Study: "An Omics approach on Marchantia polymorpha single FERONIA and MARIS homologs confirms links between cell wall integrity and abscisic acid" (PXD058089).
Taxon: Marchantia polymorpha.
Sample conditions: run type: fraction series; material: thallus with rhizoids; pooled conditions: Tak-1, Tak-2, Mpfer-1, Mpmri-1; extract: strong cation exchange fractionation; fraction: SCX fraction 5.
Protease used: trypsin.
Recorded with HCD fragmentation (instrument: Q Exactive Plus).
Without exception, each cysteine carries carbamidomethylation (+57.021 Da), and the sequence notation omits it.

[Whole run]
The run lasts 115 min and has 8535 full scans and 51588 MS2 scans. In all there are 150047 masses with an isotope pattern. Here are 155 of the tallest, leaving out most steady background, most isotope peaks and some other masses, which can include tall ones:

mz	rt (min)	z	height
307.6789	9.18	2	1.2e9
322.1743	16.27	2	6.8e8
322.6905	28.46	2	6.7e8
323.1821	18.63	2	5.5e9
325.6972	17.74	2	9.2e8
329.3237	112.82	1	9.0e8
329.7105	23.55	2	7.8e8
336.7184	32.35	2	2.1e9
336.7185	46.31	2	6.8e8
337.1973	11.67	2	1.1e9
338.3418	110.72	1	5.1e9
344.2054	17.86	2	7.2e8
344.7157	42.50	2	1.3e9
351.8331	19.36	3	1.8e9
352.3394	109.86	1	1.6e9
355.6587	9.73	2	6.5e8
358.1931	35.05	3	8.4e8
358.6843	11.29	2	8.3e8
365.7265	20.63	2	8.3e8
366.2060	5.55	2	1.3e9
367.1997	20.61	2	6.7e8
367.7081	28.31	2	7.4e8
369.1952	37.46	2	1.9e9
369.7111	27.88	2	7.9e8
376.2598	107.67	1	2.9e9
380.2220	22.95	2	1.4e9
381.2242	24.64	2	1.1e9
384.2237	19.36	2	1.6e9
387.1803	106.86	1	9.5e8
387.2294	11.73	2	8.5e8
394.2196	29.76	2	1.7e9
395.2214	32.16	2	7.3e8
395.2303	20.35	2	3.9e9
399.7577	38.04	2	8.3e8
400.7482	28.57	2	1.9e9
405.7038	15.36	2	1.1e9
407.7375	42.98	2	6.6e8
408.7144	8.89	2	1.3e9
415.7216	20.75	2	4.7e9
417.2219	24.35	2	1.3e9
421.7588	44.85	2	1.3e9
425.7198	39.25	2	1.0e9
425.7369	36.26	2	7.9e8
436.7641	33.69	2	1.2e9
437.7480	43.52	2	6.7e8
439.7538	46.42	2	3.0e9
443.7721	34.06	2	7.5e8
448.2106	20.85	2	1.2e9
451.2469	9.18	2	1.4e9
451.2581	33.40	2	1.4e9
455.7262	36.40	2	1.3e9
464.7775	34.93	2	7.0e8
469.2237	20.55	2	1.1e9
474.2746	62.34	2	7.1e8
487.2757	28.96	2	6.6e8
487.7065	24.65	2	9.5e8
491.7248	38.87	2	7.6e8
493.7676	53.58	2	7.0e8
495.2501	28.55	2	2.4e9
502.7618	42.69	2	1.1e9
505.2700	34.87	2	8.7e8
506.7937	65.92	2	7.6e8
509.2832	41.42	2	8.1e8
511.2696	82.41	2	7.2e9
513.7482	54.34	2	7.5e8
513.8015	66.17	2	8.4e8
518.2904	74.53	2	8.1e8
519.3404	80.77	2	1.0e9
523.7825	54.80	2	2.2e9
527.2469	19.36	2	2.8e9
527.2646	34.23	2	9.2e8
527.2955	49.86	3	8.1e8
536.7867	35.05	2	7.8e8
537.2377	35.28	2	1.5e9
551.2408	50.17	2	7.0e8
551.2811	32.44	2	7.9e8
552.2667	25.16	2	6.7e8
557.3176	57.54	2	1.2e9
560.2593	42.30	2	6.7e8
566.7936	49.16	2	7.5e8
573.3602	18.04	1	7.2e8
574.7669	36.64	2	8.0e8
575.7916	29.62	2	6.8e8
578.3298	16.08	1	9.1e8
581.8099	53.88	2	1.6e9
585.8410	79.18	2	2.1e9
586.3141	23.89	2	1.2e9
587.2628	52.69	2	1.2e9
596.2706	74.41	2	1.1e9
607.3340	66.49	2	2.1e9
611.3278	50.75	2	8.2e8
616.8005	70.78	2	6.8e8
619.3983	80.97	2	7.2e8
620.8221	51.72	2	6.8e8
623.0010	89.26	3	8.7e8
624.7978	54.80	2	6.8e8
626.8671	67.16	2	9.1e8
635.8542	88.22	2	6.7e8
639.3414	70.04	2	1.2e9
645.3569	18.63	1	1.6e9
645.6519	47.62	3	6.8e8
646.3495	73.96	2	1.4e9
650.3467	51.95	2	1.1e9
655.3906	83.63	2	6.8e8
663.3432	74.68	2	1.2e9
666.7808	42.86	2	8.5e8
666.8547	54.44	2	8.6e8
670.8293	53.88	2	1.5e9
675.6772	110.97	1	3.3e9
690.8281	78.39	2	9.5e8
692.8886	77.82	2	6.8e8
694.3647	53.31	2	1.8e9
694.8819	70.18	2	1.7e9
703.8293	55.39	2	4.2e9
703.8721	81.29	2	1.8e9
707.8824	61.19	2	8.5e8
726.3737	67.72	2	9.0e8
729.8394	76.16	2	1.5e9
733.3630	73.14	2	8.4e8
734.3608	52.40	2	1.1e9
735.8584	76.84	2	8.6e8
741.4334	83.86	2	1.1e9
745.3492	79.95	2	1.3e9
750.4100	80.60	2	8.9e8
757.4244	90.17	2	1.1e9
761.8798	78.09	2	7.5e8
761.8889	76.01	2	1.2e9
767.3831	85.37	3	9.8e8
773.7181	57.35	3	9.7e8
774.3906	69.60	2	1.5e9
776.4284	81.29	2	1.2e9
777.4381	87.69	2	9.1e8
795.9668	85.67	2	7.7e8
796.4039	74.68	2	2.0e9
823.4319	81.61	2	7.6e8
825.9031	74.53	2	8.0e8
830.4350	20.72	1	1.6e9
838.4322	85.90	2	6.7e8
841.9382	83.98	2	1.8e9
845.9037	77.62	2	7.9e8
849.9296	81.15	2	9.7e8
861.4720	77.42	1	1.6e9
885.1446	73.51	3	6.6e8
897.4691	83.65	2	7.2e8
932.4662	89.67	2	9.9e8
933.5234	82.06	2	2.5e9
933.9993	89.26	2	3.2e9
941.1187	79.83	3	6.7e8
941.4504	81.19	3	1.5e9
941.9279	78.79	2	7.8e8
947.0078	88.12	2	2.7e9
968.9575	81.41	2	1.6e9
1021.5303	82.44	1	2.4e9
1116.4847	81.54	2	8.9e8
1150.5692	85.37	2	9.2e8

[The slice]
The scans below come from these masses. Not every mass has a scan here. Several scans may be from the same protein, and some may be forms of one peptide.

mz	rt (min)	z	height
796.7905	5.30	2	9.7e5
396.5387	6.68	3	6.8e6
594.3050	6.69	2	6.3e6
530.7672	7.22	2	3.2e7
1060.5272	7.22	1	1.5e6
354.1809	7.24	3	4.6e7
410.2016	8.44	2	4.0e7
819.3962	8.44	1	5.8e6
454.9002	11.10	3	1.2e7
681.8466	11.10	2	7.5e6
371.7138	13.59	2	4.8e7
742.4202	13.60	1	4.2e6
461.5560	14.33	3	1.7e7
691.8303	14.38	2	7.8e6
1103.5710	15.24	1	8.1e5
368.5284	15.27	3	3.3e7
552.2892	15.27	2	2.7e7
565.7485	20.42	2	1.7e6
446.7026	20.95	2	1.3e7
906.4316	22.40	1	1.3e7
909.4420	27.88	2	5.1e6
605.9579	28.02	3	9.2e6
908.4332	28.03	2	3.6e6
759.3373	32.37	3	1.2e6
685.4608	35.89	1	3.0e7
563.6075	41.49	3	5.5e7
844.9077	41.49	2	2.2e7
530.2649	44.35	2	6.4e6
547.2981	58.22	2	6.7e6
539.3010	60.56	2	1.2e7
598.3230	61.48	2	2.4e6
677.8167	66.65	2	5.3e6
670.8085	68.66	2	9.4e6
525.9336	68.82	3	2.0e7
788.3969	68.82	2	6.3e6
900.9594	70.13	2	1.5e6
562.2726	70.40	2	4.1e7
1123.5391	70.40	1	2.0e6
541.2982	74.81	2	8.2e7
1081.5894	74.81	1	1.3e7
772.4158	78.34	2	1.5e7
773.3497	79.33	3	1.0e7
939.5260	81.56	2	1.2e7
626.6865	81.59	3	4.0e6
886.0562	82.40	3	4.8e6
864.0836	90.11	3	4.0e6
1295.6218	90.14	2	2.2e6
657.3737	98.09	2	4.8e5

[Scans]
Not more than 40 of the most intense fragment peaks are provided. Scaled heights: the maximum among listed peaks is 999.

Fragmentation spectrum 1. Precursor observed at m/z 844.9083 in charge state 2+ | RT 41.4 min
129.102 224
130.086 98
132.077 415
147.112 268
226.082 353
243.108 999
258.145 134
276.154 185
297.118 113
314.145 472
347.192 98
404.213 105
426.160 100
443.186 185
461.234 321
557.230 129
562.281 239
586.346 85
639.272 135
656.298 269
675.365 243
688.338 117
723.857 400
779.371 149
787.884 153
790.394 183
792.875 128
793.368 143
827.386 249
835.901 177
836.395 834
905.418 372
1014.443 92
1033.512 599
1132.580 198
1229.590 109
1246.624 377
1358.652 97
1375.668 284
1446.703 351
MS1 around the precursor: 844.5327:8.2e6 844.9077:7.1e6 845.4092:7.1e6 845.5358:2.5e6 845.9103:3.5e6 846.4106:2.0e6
Match: NQAENVKDDLTGGAEK - confident, 99%
Matched peaks: y1 147.112; y2 276.154; y3 347.192; y4 404.213; y5 461.234; y6 562.281; y7 675.365; y8 790.394; y9 905.418; y10 1033.512; y11 1132.580; y12 1246.624; y13 1375.668; y13(2+) 688.338; y14 1446.703; y14(2+) 723.857; y15(2+) 787.884; b2 243.108; b3 314.145; b4 443.186; b5 557.230; b6 656.298; b9 1014.443; y1-H2O 129.102; y1-NH3 130.086; y2-H2O 258.145; y12-NH3 1229.590; y13-NH3 1358.652; y15-NH3(2+) 779.371; b2-NH3 226.082; b3-NH3 297.118; b4-NH3 426.160; b6-NH3 639.272; precursor-H2O(2+) 835.901; precursor-NH3(2+) 836.395

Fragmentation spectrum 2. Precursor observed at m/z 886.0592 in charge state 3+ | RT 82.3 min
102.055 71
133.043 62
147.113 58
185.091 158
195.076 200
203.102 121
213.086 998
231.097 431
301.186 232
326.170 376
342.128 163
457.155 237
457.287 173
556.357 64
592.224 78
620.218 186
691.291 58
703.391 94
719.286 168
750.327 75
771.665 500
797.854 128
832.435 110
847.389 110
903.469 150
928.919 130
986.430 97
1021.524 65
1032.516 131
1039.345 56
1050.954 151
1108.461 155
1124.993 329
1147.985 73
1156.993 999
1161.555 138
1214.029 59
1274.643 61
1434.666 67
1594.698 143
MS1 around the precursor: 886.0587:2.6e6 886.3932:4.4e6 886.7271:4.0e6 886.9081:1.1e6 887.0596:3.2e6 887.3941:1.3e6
Match: ETIPDEDYVCCLEEAEM[Oxidation]VRPGK - confident, 99%
Matched peaks: y1 147.113; y3 301.186; y4 457.287; y5 556.357; y6 703.391; y7 832.435; y8 903.469; y9 1032.516; y10 1161.555; y11 1274.643; y12 1434.666; y13 1594.698; y13(2+) 797.854; y14(2+) 847.389; y15(2+) 928.919; y16(2+) 986.430; y17(2+) 1050.954; y18(2+) 1108.461; y19(2+) 1156.993; y19(3+) 771.665; b2 231.097; y19-CH4SO(2+) 1124.993; y19-H2O(2+) 1147.985; b2-H2O 213.086; b3-H2O 326.170; a1 102.055; a2 203.102; internal PDE 342.128; internal PDED 457.155; internal PDEDY 620.218; internal PDEDYV 719.286; immonium C(cam) 133.043

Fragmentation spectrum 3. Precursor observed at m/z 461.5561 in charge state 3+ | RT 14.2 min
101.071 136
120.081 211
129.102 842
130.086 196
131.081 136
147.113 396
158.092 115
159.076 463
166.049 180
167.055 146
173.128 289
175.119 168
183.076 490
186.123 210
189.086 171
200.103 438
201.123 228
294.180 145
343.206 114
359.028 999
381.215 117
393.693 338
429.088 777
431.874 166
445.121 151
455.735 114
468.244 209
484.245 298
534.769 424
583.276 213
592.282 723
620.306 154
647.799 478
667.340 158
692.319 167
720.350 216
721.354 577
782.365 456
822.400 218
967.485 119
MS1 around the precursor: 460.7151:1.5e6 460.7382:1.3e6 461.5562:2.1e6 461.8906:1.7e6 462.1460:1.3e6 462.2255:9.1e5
Match: AQDTGKDAQSSFK - confident, 99%
Matched peaks: y1 147.113; y2 294.180; y3 381.215; y4 468.244; y6 667.340; y7 782.365; y8(2+) 455.735; y9 967.485; y9(2+) 484.245; y10(2+) 534.769; y11(2+) 592.282; b2 200.103; y1-H2O 129.102; y1-NH3 130.086; y12-NH3(2+) 647.799; b2-NH3 183.076; internal TG-CO 131.081; internal TG 159.076; internal GK 186.123; immonium Q 101.071; immonium F 120.081

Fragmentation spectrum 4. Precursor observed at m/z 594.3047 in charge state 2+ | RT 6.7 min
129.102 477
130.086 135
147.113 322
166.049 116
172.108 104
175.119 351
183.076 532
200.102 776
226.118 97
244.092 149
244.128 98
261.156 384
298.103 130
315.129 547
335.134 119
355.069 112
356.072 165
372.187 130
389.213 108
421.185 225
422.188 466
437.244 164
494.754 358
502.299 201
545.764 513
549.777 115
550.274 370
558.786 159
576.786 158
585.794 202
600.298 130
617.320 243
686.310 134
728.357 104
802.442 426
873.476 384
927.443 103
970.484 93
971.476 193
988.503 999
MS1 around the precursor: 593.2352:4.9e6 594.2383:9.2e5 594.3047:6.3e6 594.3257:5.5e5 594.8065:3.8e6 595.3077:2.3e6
Match: AQDAGKDLQNK - confident, 99%
Matched peaks: y1 147.113; y2 261.156; y3 389.213; y4 502.299; y5 617.320; y7 802.442; y8 873.476; y8(2+) 437.244; y9 988.503; y9(2+) 494.754; y10(2+) 558.786; b2 200.102; b3 315.129; b7 686.310; b9 927.443; y1-H2O 129.102; y1-NH3 130.086; y2-NH3 244.128; y3-NH3 372.187; y5-NH3 600.298; y9-H2O 970.484; y9-NH3 971.476; y10-H2O(2+) 549.777; y10-NH3(2+) 550.274; b2-NH3 183.076; b3-NH3 298.103; a2 172.108; precursor-NH3(2+) 585.794; internal QD 244.092

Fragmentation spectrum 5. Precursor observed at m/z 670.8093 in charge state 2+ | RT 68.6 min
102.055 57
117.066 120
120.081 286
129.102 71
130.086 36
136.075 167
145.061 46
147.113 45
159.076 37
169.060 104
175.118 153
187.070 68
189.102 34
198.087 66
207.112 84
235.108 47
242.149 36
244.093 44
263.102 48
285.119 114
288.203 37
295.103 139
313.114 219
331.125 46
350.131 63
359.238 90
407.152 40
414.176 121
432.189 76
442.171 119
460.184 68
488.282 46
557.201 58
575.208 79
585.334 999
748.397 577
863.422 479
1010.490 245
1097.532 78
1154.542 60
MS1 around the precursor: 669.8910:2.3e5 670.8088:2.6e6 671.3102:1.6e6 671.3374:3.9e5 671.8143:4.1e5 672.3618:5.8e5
Match: EGGSFDYPEALR - confident, 99%
Matched peaks: y1 175.118; y2 288.203; y3 359.238; y4 488.282; y5 585.334; y6 748.397; y7 863.422; y8 1010.490; y9 1097.532; y10 1154.542; b2 187.070; b3 244.093; b4 331.125; b2-H2O 169.060; b4-H2O 313.114; b5-H2O 460.184; b6-H2O 575.208; a1 102.055; a2 159.076; internal GS-CO 117.066; internal GS 145.061; internal SF-CO 207.112; internal SF 235.108; internal FD 263.102; internal SFD 350.131; internal GSFD 407.152; immonium F 120.081; immonium Y 136.075

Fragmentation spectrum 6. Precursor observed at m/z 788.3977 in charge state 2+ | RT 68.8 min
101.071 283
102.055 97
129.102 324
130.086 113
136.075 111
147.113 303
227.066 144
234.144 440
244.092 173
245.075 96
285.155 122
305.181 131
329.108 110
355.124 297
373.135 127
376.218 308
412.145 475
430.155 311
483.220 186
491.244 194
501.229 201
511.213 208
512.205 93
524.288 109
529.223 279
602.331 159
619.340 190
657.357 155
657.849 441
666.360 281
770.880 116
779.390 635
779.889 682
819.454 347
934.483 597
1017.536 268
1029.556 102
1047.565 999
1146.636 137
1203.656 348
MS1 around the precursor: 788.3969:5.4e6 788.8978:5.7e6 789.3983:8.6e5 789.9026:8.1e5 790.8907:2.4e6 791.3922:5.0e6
Match: EDQGVLDSLKDAASK - confident, 99%
Matched peaks: y1 147.113; y2 234.144; y3 305.181; y4 376.218; y5 491.244; y6 619.340; y8 819.454; y9 934.483; y10 1047.565; y10(2+) 524.288; y11 1146.636; y12 1203.656; y12(2+) 602.331; y13(2+) 666.360; b2 245.075; b3 373.135; b4 430.155; b5 529.223; y1-H2O 129.102; y1-NH3 130.086; y10-H2O 1029.556; y13-H2O(2+) 657.357; y13-NH3(2+) 657.849; b2-H2O 227.066; b3-H2O 355.124; b4-H2O 412.145; b5-H2O 511.213; a1 102.055; a5 501.229; precursor-H2O(2+) 779.390; internal DQ 244.092; internal QGV 285.155; immonium Q 101.071; precursor-H2O(2+) isotope 779.889

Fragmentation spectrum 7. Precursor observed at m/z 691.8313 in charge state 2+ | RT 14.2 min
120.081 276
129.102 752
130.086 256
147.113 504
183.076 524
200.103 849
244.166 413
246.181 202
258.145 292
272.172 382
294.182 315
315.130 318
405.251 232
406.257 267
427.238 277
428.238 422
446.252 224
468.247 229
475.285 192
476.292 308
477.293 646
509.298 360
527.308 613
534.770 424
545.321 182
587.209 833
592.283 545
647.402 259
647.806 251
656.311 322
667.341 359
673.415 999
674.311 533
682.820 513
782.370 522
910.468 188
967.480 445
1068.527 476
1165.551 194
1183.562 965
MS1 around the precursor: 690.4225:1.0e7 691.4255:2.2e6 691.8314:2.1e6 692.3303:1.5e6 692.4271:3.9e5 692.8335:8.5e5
The same neutral mass as scan 3, in a different charge state and at about the same time. Recurring here: scan 3's y1, y2, y4, y6, y7, y9, y10(2+) and y11(2+).
Match: AQDTGKDAQSSFK - confident, 99%
Matched peaks: y1 147.113; y2 294.182; y4 468.247; y6 667.341; y7 782.370; y8 910.468; y9 967.480; y10 1068.527; y10(2+) 534.770; y11 1183.562; y11(2+) 592.283; y12(2+) 656.311; b2 200.103; b3 315.130; y1-H2O 129.102; y1-NH3 130.086; y11-H2O 1165.551; y12-NH3(2+) 647.806; b2-NH3 183.076; precursor-H2O(2+) 682.820; immonium F 120.081

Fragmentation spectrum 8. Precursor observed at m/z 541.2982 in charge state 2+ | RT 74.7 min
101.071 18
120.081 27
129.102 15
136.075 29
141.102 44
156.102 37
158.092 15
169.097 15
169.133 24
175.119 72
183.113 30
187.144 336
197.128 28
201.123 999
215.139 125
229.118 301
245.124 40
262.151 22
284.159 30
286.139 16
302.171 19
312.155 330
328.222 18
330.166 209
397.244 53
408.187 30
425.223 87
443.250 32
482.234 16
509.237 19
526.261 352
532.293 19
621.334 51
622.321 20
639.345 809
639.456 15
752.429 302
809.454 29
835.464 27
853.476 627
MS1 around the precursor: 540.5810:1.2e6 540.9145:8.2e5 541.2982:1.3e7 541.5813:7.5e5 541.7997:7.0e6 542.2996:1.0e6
Match: DITILTYSR - confident, 99%
Matched peaks: y1 175.119; y2 262.151; y4 526.261; y5 639.345; y6 752.429; y7 853.476; b2 229.118; b3 330.166; b4 443.250; y1-NH3 158.092; y2-NH3 245.124; y3-NH3 408.187; y4-NH3 509.237; y5-H2O 621.334; y5-NH3 622.321; y7-H2O 835.464; b3-H2O 312.155; a2 201.123; a3 302.171; precursor-H2O(2+) 532.293; internal IT-CO 187.144; internal IT-H2O 197.128; internal IT 215.139; internal ITI 328.222; immonium Y 136.075

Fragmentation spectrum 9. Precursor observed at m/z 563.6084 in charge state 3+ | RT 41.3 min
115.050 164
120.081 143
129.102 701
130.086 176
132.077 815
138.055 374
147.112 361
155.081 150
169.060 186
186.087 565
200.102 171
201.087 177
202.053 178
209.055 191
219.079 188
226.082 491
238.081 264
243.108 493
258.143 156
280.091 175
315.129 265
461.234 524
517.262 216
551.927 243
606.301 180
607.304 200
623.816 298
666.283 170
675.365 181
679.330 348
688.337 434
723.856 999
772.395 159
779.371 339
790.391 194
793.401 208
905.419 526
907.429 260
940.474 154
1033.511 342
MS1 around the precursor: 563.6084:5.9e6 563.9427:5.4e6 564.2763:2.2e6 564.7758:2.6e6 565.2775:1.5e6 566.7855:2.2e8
The same neutral mass as scan 1, at another charge and at about the same time. The peaks in common include that scan's y1, y5, y7, y8, y9, y10, y13(2+) and y14(2+).
Match: NQAENVKDDLTGGAEK - confident, 99%
Matched peaks: y1 147.112; y5 461.234; y7 675.365; y8 790.391; y9 905.419; y10 1033.511; y10(2+) 517.262; y12(2+) 623.816; y13(2+) 688.337; y14(2+) 723.856; b2 243.108; y1-H2O 129.102; y1-NH3 130.086; y2-H2O 258.143; y13-H2O(2+) 679.330; y15-NH3(2+) 779.371; b2-NH3 226.082; internal GG 115.050; internal GGA 186.087; internal QA 200.102; internal AE 201.087; internal AEN 315.129

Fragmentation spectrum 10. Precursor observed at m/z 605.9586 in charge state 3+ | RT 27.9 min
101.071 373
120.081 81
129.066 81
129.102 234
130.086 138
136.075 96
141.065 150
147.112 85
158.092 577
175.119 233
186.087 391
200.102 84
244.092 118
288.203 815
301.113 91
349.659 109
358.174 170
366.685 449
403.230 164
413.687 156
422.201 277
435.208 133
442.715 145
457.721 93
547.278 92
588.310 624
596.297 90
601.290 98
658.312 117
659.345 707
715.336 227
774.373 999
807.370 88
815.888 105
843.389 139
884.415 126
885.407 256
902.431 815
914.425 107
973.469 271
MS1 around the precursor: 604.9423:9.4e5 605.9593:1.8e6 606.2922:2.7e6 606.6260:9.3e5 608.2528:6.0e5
Match: NADKATNQAQDAGQDLR - confident, 99%
Matched peaks: y1 175.119; y2 288.203; y3 403.230; y5 588.310; y6 659.345; y7 774.373; y8 902.431; y9 973.469; y15(2+) 815.888; b2 186.087; b3 301.113; b6 601.290; b7 715.336; b7(2+) 358.174; b8 843.389; b8(2+) 422.201; b9 914.425; b9(2+) 457.721; y8-H2O 884.415; y8-NH3 885.407; y8-H2O(2+) 442.715; y15-NH3(2+) 807.370; b7-NH3(2+) 349.659; b8-NH3(2+) 413.687; a2 158.092; internal AG 129.066; internal QA 200.102; internal QD 244.092; immonium Q 101.071

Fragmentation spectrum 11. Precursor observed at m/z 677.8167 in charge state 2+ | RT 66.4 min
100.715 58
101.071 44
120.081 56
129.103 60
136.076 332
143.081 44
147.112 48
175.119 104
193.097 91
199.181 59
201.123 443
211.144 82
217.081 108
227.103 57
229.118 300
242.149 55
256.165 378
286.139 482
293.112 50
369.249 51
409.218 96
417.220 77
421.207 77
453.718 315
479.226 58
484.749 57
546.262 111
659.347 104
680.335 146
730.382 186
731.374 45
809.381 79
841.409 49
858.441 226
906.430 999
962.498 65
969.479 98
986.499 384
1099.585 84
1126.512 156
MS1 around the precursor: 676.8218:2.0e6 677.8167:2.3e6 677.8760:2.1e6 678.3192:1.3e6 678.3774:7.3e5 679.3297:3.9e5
Match: DIGYPEGVDAYR - confident, 99%
Matched peaks: y1 175.119; y3 409.218; y6 680.335; y7 809.381; y8 906.430; y8(2+) 453.718; y10 1126.512; b2 229.118; b3 286.139; a2 201.123; internal PE 227.103; immonium Y 136.076
Likely co-fragmented peptide: AALIQQALEQNR (2+, m/z 677.88): b2 143.081; b3 256.165; b4 369.249; y3 417.220; y4 546.262; y5 659.347; y6 730.382; y7 858.441; y8 986.499; y9 1099.585

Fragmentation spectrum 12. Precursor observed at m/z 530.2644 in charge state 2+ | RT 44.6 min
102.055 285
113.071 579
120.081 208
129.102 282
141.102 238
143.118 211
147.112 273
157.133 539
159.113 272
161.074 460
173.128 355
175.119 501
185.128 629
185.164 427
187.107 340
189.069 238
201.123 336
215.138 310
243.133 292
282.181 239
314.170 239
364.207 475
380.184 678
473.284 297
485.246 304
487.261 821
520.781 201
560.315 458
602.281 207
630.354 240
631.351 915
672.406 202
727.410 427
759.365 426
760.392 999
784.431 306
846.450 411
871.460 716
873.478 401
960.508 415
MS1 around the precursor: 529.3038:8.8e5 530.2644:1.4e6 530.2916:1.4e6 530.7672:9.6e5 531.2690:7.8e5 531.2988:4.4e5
Match: GMSGPVNIER - probable, 85% or something else - unlikely, 15%
Matched peaks: y1 175.119; y5 630.354; y6 727.410; y6(2+) 364.207; y7 784.431; y8 871.460; b2 189.069; a2 161.074; immonium E 102.055

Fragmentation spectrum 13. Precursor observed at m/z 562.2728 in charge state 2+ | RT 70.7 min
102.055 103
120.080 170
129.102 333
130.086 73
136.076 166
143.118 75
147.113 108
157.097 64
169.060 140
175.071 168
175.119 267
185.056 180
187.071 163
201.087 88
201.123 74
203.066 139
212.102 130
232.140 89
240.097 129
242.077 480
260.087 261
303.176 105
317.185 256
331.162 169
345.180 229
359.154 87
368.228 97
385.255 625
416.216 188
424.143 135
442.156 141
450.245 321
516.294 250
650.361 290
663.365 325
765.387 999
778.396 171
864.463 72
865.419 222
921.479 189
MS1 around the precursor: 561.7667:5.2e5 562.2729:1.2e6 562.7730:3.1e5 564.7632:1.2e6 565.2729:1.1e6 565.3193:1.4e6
Match: DSGVDSIFAGR - confident, 99%
Matched peaks: y1 175.119; y2 232.140; y3 303.176; y4 450.245; y6 650.361; y7 765.387; y8 864.463; y9 921.479; b2 203.066; b3 260.087; b4 359.154; b2-H2O 185.056; b3-H2O 242.077; a2 175.071; a4 331.162; internal GV-CO 129.102; internal GV 157.097; internal SI 201.123; immonium F 120.080

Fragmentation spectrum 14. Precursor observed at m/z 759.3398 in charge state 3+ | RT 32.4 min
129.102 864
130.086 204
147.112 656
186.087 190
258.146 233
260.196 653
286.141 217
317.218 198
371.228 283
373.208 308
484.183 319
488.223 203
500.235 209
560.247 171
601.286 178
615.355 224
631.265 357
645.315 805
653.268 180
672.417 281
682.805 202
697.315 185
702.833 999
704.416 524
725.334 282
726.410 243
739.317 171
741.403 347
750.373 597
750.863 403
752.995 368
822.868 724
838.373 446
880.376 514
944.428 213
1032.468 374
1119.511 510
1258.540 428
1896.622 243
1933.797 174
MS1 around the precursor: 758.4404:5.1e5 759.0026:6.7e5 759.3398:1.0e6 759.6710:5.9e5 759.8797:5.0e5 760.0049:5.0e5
Match: ANDSKDPLEDASGHSTDAESTK selected as M+1 - probable, 90%
Matched peaks: y1 147.112; y8 838.373; y9(2+) 488.223; y10 1032.468; y11(2+) 560.247; y16(2+) 822.868; y17(2+) 880.376; y18(2+) 944.428; b2 186.087; b6 631.265; y1-H2O 129.102; y1-NH3 130.086; precursor-H2O(3+) 752.995

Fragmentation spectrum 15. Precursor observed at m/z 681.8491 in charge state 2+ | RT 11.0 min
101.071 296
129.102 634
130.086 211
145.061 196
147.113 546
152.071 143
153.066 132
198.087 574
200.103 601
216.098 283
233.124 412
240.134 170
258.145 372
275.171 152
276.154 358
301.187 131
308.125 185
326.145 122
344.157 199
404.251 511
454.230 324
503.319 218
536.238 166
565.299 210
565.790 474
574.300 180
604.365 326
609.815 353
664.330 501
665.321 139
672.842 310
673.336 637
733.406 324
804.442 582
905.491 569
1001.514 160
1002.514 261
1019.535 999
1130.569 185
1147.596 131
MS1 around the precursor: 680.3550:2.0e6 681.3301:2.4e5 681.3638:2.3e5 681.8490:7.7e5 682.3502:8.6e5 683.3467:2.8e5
Match: GSAQNTAETVKEK - confident, 99%
Matched peaks: y1 147.113; y2 276.154; y3 404.251; y4 503.319; y5 604.365; y6 733.406; y7 804.442; y8 905.491; y9 1019.535; y10 1147.596; y10(2+) 574.300; y11(2+) 609.815; b2 145.061; b3 216.098; b4 344.157; y1-H2O 129.102; y1-NH3 130.086; y2-H2O 258.145; y9-H2O 1001.514; y9-NH3 1002.514; y10-NH3 1130.569; y10-H2O(2+) 565.299; y10-NH3(2+) 565.790; b3-H2O 198.087; b4-H2O 326.145; precursor-H2O(2+) 672.842; precursor-NH3(2+) 673.336; internal AQ 200.103; immonium Q 101.071

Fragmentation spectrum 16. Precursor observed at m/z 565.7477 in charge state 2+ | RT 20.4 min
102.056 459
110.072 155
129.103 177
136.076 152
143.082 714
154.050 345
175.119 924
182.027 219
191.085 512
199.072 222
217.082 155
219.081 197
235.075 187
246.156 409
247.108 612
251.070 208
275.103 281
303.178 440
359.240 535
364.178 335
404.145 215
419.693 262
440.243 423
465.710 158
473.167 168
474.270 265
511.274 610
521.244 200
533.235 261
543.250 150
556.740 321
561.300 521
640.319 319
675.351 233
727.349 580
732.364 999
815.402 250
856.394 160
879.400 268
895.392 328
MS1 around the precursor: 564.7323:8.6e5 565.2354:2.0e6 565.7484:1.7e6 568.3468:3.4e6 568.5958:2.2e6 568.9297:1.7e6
Match: [Gln->pyro-Glu]-QYESEAHQR - confident, 99%
Matched peaks: y1 175.119; y2 303.178; y4 511.274; y5 640.319; y6 727.349; y6(2+) 364.178; y7 856.394; b2 275.103; b3 404.145; y7-H2O(2+) 419.693; b4-H2O 473.167; a2 247.108; precursor-H2O(2+) 556.740; internal ES-H2O 199.072; internal ES 217.082; immonium E 102.056; immonium H 110.072; immonium Y 136.076

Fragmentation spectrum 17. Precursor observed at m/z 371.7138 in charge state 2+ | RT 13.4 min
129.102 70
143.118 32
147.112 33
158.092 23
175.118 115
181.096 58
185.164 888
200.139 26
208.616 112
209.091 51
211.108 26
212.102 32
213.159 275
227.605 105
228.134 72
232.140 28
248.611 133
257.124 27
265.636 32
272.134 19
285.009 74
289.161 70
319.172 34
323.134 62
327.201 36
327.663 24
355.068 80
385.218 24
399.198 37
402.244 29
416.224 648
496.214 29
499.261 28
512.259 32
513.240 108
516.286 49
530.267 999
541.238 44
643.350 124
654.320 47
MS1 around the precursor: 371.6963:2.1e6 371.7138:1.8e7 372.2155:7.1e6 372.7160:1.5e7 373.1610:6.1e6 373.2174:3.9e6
Match: VINPSGR - confident, 99%
Matched peaks: y1 175.118; y2 232.140; y3 319.172; y4 416.224; y4(2+) 208.616; y5 530.267; y5(2+) 265.636; y6 643.350; b2 213.159; b3 327.201; y1-NH3 158.092; y4-NH3 399.198; y5-H2O 512.259; y5-NH3 513.240; y5-NH3(2+) 257.124; a2 185.164; internal IN-CO 200.139; internal NP 212.102; internal IN 228.134

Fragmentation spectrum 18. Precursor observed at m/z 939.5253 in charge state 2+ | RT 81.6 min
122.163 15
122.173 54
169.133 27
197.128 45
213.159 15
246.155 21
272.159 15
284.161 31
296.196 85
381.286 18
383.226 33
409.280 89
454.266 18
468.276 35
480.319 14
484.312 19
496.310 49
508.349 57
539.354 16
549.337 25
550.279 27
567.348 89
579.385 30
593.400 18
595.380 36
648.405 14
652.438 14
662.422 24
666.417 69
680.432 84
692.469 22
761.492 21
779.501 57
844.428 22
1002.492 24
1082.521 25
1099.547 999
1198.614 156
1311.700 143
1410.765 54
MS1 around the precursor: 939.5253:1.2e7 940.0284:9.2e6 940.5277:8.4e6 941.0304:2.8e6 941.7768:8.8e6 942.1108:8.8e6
Match: ALSPVVLVPGTGGNQLEAR - probable, 90%
Matched peaks: y2 246.155; y8 844.428; y10 1002.492; y11 1099.547; y11(2+) 550.279; y12 1198.614; y13 1311.700; y14 1410.765; b3 272.159; b5 468.276; b6 567.348; b7 680.432; b8 779.501; y11-NH3 1082.521; b6-H2O 549.337; b7-H2O 662.422; b8-H2O 761.492; a6 539.354; a7 652.438; internal PV-CO 169.133; internal PV 197.128; internal VL 213.159; internal SPV 284.161; internal PVV 296.196; internal SPVV 383.226; internal PVVL 409.280; internal PVVLV 508.349

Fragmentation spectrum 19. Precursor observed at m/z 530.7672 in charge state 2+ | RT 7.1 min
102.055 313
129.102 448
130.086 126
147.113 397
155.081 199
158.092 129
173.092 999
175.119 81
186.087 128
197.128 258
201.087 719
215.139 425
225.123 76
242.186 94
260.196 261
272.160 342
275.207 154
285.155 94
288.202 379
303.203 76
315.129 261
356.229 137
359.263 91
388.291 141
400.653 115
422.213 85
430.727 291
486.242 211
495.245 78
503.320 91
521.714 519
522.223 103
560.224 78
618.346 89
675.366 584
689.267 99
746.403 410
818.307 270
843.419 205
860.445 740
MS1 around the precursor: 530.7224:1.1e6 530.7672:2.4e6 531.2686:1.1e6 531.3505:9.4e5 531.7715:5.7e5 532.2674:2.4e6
Match: AENAGDDLKK - confident, 99%
Matched peaks: y1 147.113; y2 275.207; y3 388.291; y4 503.320; y5 618.346; y6 675.366; y7 746.403; y8 860.445; y8(2+) 430.727; y9(2+) 495.245; b2 201.087; b3 315.129; y1-H2O 129.102; y1-NH3 130.086; y8-NH3 843.419; y8-NH3(2+) 422.213; y9-H2O(2+) 486.242; a2 173.092; internal NA-CO 158.092; internal NA 186.087; internal LK 242.186; immonium E 102.055

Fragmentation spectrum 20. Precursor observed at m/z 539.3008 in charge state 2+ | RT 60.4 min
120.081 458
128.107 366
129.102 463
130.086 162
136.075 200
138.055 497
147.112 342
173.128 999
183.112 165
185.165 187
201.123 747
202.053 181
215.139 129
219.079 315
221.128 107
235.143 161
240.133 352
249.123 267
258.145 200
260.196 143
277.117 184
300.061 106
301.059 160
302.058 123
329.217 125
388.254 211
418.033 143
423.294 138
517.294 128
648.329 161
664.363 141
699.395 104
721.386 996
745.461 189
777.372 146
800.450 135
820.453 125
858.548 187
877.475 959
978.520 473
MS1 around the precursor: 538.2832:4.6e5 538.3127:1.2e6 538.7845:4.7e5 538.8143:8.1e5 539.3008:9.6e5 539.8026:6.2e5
Match: VTGVGFEGALK - confident, 99%
Matched peaks: y1 147.112; y2 260.196; y4 388.254; y5 517.294; y6 664.363; y7 721.386; y8 820.453; y9 877.475; y10 978.520; b2 201.123; b3 258.145; y1-H2O 129.102; y1-NH3 130.086; b2-H2O 183.112; b3-H2O 240.133; a2 173.128; internal FE-CO 249.123; internal FE 277.117; immonium F 120.081

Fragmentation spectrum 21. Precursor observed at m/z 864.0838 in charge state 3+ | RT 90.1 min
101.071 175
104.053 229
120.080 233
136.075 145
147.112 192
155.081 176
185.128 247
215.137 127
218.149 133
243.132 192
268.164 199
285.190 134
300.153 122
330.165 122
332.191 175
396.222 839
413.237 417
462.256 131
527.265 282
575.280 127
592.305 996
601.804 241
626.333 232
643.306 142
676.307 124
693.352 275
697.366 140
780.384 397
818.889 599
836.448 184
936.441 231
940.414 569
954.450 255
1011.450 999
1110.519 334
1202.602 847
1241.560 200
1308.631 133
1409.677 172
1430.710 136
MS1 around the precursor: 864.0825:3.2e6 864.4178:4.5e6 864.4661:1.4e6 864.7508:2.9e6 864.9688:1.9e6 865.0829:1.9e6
Match: LESYFQSVPGLQMVACSTPYNAK - confident, 99%
Matched peaks: y1 147.112; y2 218.149; y3 332.191; y5 592.305; y6 693.352; y7 780.384; y8 940.414; y9 1011.450; y10 1110.519; y11 1241.560; y15(2+) 818.889; b2 243.132; b3 330.165; b8 954.450; y5-NH3 575.280; y12-H2O(2+) 676.307; b8-H2O 936.441; a2 215.137; internal PG 155.081; internal PGL 268.164; internal PGLQ 396.222; internal PGLQM 527.265; internal PGLQMV 626.333; immonium Q 101.071; immonium M 104.053; immonium F 120.080; immonium Y 136.075

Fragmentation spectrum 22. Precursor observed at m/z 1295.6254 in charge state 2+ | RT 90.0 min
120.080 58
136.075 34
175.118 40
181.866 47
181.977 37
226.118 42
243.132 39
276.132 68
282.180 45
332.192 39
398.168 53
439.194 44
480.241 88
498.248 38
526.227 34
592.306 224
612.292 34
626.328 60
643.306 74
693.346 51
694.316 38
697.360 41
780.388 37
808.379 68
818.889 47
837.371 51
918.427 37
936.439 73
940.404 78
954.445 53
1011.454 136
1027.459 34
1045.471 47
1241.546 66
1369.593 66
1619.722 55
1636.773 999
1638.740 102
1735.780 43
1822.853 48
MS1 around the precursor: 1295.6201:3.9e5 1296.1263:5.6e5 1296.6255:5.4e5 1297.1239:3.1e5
Same neutral mass as scan 21, in a different charge state and at about the same time. Shared peaks include that scan's y3, y5, y6, y7, y8, y9, y11 and y15(2+).
Match: LESYFQSVPGLQMVACSTPYNAK - probable, 90%
Matched peaks: y3 332.192; y5 592.306; y6 693.346; y7 780.388; y8 940.404; y9 1011.454; y11 1241.546; y12 1369.593; y15 1636.773; y15(2+) 818.889; y17 1822.853; b2 243.132; b8 954.445; y11-H2O(2+) 612.292; y15-NH3 1619.722; b7-H2O 837.371; b8-H2O 936.439; internal FQ 276.132; internal SYF 398.168; internal YFQ 439.194; internal SYFQ 526.227; internal PGLQMV 626.328; immonium F 120.080; immonium Y 136.075

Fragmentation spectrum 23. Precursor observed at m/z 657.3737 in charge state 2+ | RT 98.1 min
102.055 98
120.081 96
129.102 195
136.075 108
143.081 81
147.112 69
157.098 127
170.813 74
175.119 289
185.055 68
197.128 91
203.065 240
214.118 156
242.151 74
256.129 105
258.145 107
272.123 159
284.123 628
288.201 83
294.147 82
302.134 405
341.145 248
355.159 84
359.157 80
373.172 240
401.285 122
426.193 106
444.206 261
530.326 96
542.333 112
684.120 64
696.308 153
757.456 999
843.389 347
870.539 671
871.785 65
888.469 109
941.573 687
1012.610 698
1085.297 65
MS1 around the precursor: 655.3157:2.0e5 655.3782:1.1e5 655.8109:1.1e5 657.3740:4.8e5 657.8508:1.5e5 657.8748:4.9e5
Match: DSVAAIVQEILR - confident, 99%
Matched peaks: y1 175.119; y2 288.201; y3 401.285; y4 530.326; y6 757.456; y7 870.539; y8 941.573; y9 1012.610; b2 203.065; b3 302.134; b4 373.172; b5 444.206; b2-H2O 185.055; b3-H2O 284.123; b4-H2O 355.159; b5-H2O 426.193; internal AA 143.081; internal VAA 242.151; internal SVA 258.145; immonium E 102.055

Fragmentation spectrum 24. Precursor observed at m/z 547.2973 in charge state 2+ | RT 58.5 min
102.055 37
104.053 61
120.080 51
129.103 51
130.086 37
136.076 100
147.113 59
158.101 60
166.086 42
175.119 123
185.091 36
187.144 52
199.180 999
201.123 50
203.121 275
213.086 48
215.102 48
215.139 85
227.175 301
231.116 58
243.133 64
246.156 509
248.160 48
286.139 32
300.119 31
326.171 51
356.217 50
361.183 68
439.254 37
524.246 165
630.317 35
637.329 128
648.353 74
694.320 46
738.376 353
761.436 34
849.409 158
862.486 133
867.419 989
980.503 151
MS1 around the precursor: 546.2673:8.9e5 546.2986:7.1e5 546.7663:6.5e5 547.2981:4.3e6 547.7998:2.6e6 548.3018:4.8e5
Match: IIETLYDAR - confident, 99%
Matched peaks: y1 175.119; y2 246.156; y3 361.183; y4 524.246; y5 637.329; y6 738.376; y7 867.419; y8 980.503; b2 227.175; b3 356.217; y7-H2O 849.409; b4-H2O 439.254; a2 199.180; internal TL-CO 187.144; internal TL 215.139; internal IE 243.133; immonium E 102.055; immonium Y 136.076

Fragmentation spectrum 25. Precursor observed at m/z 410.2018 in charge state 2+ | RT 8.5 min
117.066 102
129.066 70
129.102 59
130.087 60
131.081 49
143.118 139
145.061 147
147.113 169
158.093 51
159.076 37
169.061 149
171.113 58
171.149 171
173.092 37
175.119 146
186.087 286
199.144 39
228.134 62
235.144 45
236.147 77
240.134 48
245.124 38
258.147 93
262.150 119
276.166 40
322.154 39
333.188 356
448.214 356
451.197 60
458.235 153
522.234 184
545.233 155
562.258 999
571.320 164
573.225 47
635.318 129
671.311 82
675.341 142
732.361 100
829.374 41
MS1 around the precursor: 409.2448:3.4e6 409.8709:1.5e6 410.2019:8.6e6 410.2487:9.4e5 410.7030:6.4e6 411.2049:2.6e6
Match: SGLNDASR - confident, 99%
Matched peaks: y1 175.119; y2 262.150; y3 333.188; y4 448.214; y5 562.258; y6 675.341; y7 732.361; b2 145.061; b3 258.147; y1-NH3 158.093; y2-NH3 245.124; y5-NH3 545.233; b3-H2O 240.134; a2 117.066; internal AS-CO 131.081; internal GL-CO 143.118; internal AS 159.076; internal GL 171.113; internal LN 228.134

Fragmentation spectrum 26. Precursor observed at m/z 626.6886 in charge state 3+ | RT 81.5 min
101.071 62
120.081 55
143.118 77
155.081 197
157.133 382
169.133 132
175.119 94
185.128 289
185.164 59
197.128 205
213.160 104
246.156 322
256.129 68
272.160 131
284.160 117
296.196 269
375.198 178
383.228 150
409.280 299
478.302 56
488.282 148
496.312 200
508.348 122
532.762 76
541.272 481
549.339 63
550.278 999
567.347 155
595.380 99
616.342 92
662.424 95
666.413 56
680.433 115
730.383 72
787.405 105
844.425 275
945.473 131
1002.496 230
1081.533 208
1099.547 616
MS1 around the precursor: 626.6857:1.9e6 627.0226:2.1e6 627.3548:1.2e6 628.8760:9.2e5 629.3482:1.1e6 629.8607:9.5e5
The same neutral mass as scan 18, at another charge and at about the same time. Recurring here: that scan's b3, b6, b7, y2, y8, y10, y11 and y11(2+).
Match: ALSPVVLVPGTGGNQLEAR - confident, 99%
Matched peaks: y1 175.119; y2 246.156; y3 375.198; y4 488.282; y5 616.342; y6 730.383; y7 787.405; y8 844.425; y9 945.473; y10 1002.496; y11 1099.547; y11(2+) 550.278; b2 185.128; b3 272.160; b6 567.347; b7 680.433; y11-H2O 1081.533; y11-H2O(2+) 541.272; b6-H2O 549.339; b7-H2O 662.424; a2 157.133; internal PG 155.081; internal PV-CO 169.133; internal VL-CO 185.164; internal PV 197.128; internal VL 213.160; internal PGT 256.129; internal SPV 284.160; internal PVV 296.196; internal SPVV 383.228; internal PVVL 409.280; internal PVVLV 508.348; immonium Q 101.071

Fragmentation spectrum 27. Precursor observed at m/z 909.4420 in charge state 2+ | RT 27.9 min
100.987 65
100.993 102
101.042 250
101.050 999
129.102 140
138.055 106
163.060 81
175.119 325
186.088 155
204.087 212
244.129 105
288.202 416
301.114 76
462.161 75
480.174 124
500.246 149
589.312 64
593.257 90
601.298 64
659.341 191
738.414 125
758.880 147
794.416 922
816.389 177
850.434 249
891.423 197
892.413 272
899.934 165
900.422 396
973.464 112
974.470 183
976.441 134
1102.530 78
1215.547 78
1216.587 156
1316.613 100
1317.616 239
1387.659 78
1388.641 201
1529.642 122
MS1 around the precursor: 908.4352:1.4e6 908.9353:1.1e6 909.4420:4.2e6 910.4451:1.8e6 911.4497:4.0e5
Match: NADKATN[Deamidated]QAQDAGQDLR selected as M+1 - possible, 45% or NADKATNQ[Deamidated]AQDAGQDLR selected as M+1 - unlikely, 20% or NADKATNQAQDAGQDLR selected as M+2 - unlikely, 20%
Matched peaks (top candidate): y1 175.119; y2 288.202; y6 659.341; y9 973.464; y12 1317.616; y13 1388.641; y14(2+) 758.880; y15(2+) 816.389; b2 186.088; b3 301.114; b5 500.246; b6 601.298; b15 1529.642; precursor-H2O(2+) 899.934; precursor-NH3(2+) 900.422; y9 isotope 974.470

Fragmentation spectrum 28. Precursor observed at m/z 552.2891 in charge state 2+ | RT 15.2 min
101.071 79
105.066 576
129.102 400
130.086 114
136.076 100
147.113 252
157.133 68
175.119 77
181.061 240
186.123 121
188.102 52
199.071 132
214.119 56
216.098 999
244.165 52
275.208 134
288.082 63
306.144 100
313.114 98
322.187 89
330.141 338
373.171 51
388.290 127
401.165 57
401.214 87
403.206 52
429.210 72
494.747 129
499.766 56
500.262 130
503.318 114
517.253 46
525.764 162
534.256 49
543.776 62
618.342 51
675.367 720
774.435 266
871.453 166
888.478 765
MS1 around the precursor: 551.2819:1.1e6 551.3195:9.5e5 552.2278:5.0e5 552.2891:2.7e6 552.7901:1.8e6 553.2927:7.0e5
Match: SQNVGDDLKK - confident, 99%
Matched peaks: y1 147.113; y2 275.208; y3 388.290; y4 503.318; y5 618.342; y6 675.367; y7 774.435; y8 888.478; b2 216.098; b3 330.141; b4 429.210; y1-H2O 129.102; y1-NH3 130.086; y8-NH3 871.453; y9-H2O(2+) 499.766; y9-NH3(2+) 500.262; b2-NH3 199.071; b3-NH3 313.114; a2 188.102; a4 401.214; precursor-NH3(2+) 543.776; internal NV-CO 186.123; internal NV 214.119; internal GDD 288.082; internal GDDL 401.165; immonium Q 101.071

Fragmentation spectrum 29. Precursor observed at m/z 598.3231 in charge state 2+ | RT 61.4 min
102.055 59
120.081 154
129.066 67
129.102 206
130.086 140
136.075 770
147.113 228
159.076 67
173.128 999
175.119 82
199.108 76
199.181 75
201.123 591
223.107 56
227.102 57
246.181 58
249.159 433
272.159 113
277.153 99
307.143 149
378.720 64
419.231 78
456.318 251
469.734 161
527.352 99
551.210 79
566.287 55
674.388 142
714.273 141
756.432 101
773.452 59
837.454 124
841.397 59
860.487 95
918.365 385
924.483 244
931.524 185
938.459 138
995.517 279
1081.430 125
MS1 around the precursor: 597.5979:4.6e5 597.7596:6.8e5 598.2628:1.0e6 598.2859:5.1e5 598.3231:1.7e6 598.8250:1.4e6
Match: SLASYM[Oxidation]APLVK - confident, 99%
Matched peaks: y1 147.113; y2 246.181; y4 456.318; y5 527.352; y6 674.388; y7 837.454; y7(2+) 419.231; y8 924.483; y9 995.517; b2 201.123; b3 272.159; y1-H2O 129.102; y1-NH3 130.086; y7-CH4SO 773.452; y8-CH4SO 860.487; y9-CH4SO 931.524; a2 173.128; internal AS 159.076; immonium Y 136.075
Likely co-fragmented peptide: IYGFYDECK (2+, m/z 597.76): b2 277.153; y2 307.143; y4 551.210; y5 714.273; y7 918.365; y8 1081.430

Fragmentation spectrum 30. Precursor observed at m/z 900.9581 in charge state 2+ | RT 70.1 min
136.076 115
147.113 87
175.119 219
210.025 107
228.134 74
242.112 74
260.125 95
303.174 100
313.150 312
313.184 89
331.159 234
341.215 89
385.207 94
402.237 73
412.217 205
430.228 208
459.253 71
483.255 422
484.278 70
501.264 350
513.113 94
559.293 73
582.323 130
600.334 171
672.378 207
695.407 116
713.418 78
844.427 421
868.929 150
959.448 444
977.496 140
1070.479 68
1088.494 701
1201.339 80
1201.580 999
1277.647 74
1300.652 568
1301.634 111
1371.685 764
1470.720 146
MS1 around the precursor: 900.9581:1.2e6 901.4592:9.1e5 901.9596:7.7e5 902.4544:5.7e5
Match: TGTAVAVLEDGDLQQQR - confident, 99%
Matched peaks: y1 175.119; y2 303.174; y4 559.293; y5 672.378; y7 844.427; y8 959.448; y9 1088.494; y10 1201.580; y11 1300.652; y12 1371.685; b3 260.125; b4 331.159; b5 430.228; b6 501.264; b7 600.334; b8 713.418; y9-H2O 1070.479; b3-H2O 242.112; b4-H2O 313.150; b5-H2O 412.217; b6-H2O 483.255; b7-H2O 582.323; b8-H2O 695.407; a5 402.237; internal AVAV 341.215

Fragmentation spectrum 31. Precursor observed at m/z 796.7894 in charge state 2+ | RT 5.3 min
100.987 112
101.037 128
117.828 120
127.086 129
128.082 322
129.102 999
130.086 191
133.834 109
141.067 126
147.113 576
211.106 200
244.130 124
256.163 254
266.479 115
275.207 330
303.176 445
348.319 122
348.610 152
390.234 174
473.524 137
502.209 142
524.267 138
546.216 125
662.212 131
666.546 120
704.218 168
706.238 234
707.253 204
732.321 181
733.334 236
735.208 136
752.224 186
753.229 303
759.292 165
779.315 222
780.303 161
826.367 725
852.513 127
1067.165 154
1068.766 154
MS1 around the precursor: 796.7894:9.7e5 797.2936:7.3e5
Match: no peptide assigned

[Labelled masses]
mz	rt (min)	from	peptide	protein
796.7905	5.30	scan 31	unknown	-
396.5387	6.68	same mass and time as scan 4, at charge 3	AQDAGKDLQNK	Uncharacterized protein (A0A176VKW0)
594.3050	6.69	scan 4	AQDAGKDLQNK	Uncharacterized protein (A0A176VKW0)
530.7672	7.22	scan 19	AENAGDDLKK	Uncharacterized protein (A0A176VKW0)
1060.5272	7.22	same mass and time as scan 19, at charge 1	AENAGDDLKK	Uncharacterized protein (A0A176VKW0)
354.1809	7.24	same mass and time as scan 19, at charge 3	AENAGDDLKK	Uncharacterized protein (A0A176VKW0)
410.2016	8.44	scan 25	SGLNDASR	Uncharacterized protein (A0A176VKW0)
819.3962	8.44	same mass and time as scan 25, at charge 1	SGLNDASR	Uncharacterized protein (A0A176VKW0)
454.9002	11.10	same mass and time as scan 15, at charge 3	GSAQNTAETVKEK	Uncharacterized protein (A0A176VKW0)
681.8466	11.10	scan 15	GSAQNTAETVKEK	Uncharacterized protein (A0A176VKW0)
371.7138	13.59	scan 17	VINPSGR	Large ribosomal subunit protein uL15/eL18 domain-containing protein (A0A176WPF5)
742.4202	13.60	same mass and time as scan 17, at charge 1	VINPSGR	Large ribosomal subunit protein uL15/eL18 domain-containing protein (A0A176WPF5)
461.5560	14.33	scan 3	AQDTGKDAQSSFK	Uncharacterized protein (A0A176VKW0)
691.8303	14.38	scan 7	AQDTGKDAQSSFK	Uncharacterized protein (A0A176VKW0)
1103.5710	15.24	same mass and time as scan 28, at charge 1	SQNVGDDLKK	Uncharacterized protein (A0A176VKW0)
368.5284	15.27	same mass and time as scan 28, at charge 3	SQNVGDDLKK	Uncharacterized protein (A0A176VKW0)
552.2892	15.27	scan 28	SQNVGDDLKK	Uncharacterized protein (A0A176VKW0)
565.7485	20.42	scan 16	[Gln->pyro-Glu]-QYESEAHQR	Matrin-type domain-containing protein (A0A176W311)
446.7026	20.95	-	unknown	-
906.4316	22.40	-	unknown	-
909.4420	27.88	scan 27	NADKATN[Deamidated]QAQDAGQDLR selected as M+1 (uncertain)	a variant or close relative of Uncharacterized protein (A0A176VKW0)
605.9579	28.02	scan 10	NADKATNQAQDAGQDLR	a variant or close relative of Uncharacterized protein (A0A176VKW0)
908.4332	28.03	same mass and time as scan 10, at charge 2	NADKATNQAQDAGQDLR	a variant or close relative of Uncharacterized protein (A0A176VKW0)
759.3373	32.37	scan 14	ANDSKDPLEDASGHSTDAESTK selected as M+1	DUF4005 domain-containing protein (A0AAF6B415)
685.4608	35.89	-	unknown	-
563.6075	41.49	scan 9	NQAENVKDDLTGGAEK	Uncharacterized protein (A0A176VKW0)
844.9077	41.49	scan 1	NQAENVKDDLTGGAEK	Uncharacterized protein (A0A176VKW0)
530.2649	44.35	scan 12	GMSGPVNIER	DUF4005 domain-containing protein (A0AAF6B415)
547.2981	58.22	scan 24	IIETLYDAR	FAS1 domain-containing protein (A0A176W5X8)
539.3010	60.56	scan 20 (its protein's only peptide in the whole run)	VTGVGFEGALK	Plastidal glycolate/glycerate translocator 1, chloroplastic (A0A176W6J8) (rests on one peptide)
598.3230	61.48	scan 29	SLASYM[Oxidation]APLVK	Uncharacterized protein (A0A176WCM8)
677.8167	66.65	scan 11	DIGYPEGVDAYR	Uncharacterized protein (A0A176WCM8)
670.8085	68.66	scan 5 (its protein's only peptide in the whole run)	EGGSFDYPEALR	SSD domain-containing protein (A0A176WMK2) (rests on one peptide)
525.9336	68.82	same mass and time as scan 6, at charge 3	EDQGVLDSLKDAASK	Uncharacterized protein (A0A176VKW0)
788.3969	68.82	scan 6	EDQGVLDSLKDAASK	Uncharacterized protein (A0A176VKW0)
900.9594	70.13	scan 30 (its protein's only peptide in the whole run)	TGTAVAVLEDGDLQQQR	EamA domain-containing protein (A0A176WJ83) (rests on one peptide)
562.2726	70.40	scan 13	DSGVDSIFAGR	FAS1 domain-containing protein (A0A176W5X8)
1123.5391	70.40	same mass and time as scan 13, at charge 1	DSGVDSIFAGR	FAS1 domain-containing protein (A0A176W5X8)
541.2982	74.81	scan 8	DITILTYSR	pyruvate dehydrogenase (acetyl-transferring) (A0A176WAH0)
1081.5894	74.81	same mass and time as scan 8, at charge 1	DITILTYSR	pyruvate dehydrogenase (acetyl-transferring) (A0A176WAH0)
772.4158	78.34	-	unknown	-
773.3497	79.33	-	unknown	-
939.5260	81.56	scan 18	ALSPVVLVPGTGGNQLEAR	Uncharacterized protein (A0A176WCM8)
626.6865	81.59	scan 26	ALSPVVLVPGTGGNQLEAR	Uncharacterized protein (A0A176WCM8)
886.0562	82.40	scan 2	ETIPDEDYVCCLEEAEM[Oxidation]VRPGK	pyruvate dehydrogenase (acetyl-transferring) (A0A176WAH0)
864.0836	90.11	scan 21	LESYFQSVPGLQMVACSTPYNAK	pyruvate dehydrogenase (acetyl-transferring) (A0A176WAH0)
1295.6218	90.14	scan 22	LESYFQSVPGLQMVACSTPYNAK	pyruvate dehydrogenase (acetyl-transferring) (A0A176WAH0)
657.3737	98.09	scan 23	DSVAAIVQEILR	Uncharacterized protein (A0A176WCM8)

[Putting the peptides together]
- Scans 1, 3, 4, 6, 7, 9, 10, 15, 19, 25, 27 and 28: 9 peptides of Uncharacterized protein (AXG93_1478s1070, A0A176VKW0) or of its close relatives.
- Scans 2, 8, 21 and 22: 3 peptides of pyruvate dehydrogenase (acetyl-transferring) (AXG93_1112s1030, A0A176WAH0). These scans cover residues 223-245 and 271-301 of its 415 residues.
- Scans 11, 18, 23, 26 and 29: 4 peptides of Uncharacterized protein (AXG93_3483s1150, A0A176WCM8). These scans cover residues 68-86, 166-176, 339-350 and 442-453 of its 473 residues.
- Scans 12 and 14: 2 peptides of DUF4005 domain-containing protein (Mp_3g23600, A0AAF6B415). These scans cover residues 336-357 and 625-634 of its 682 residues.
- Scans 13 and 24: 2 peptides of FAS1 domain-containing protein (AXG93_115s1680, A0A176W5X8). These scans cover residues 203-213 and 304-312 of its 409 residues.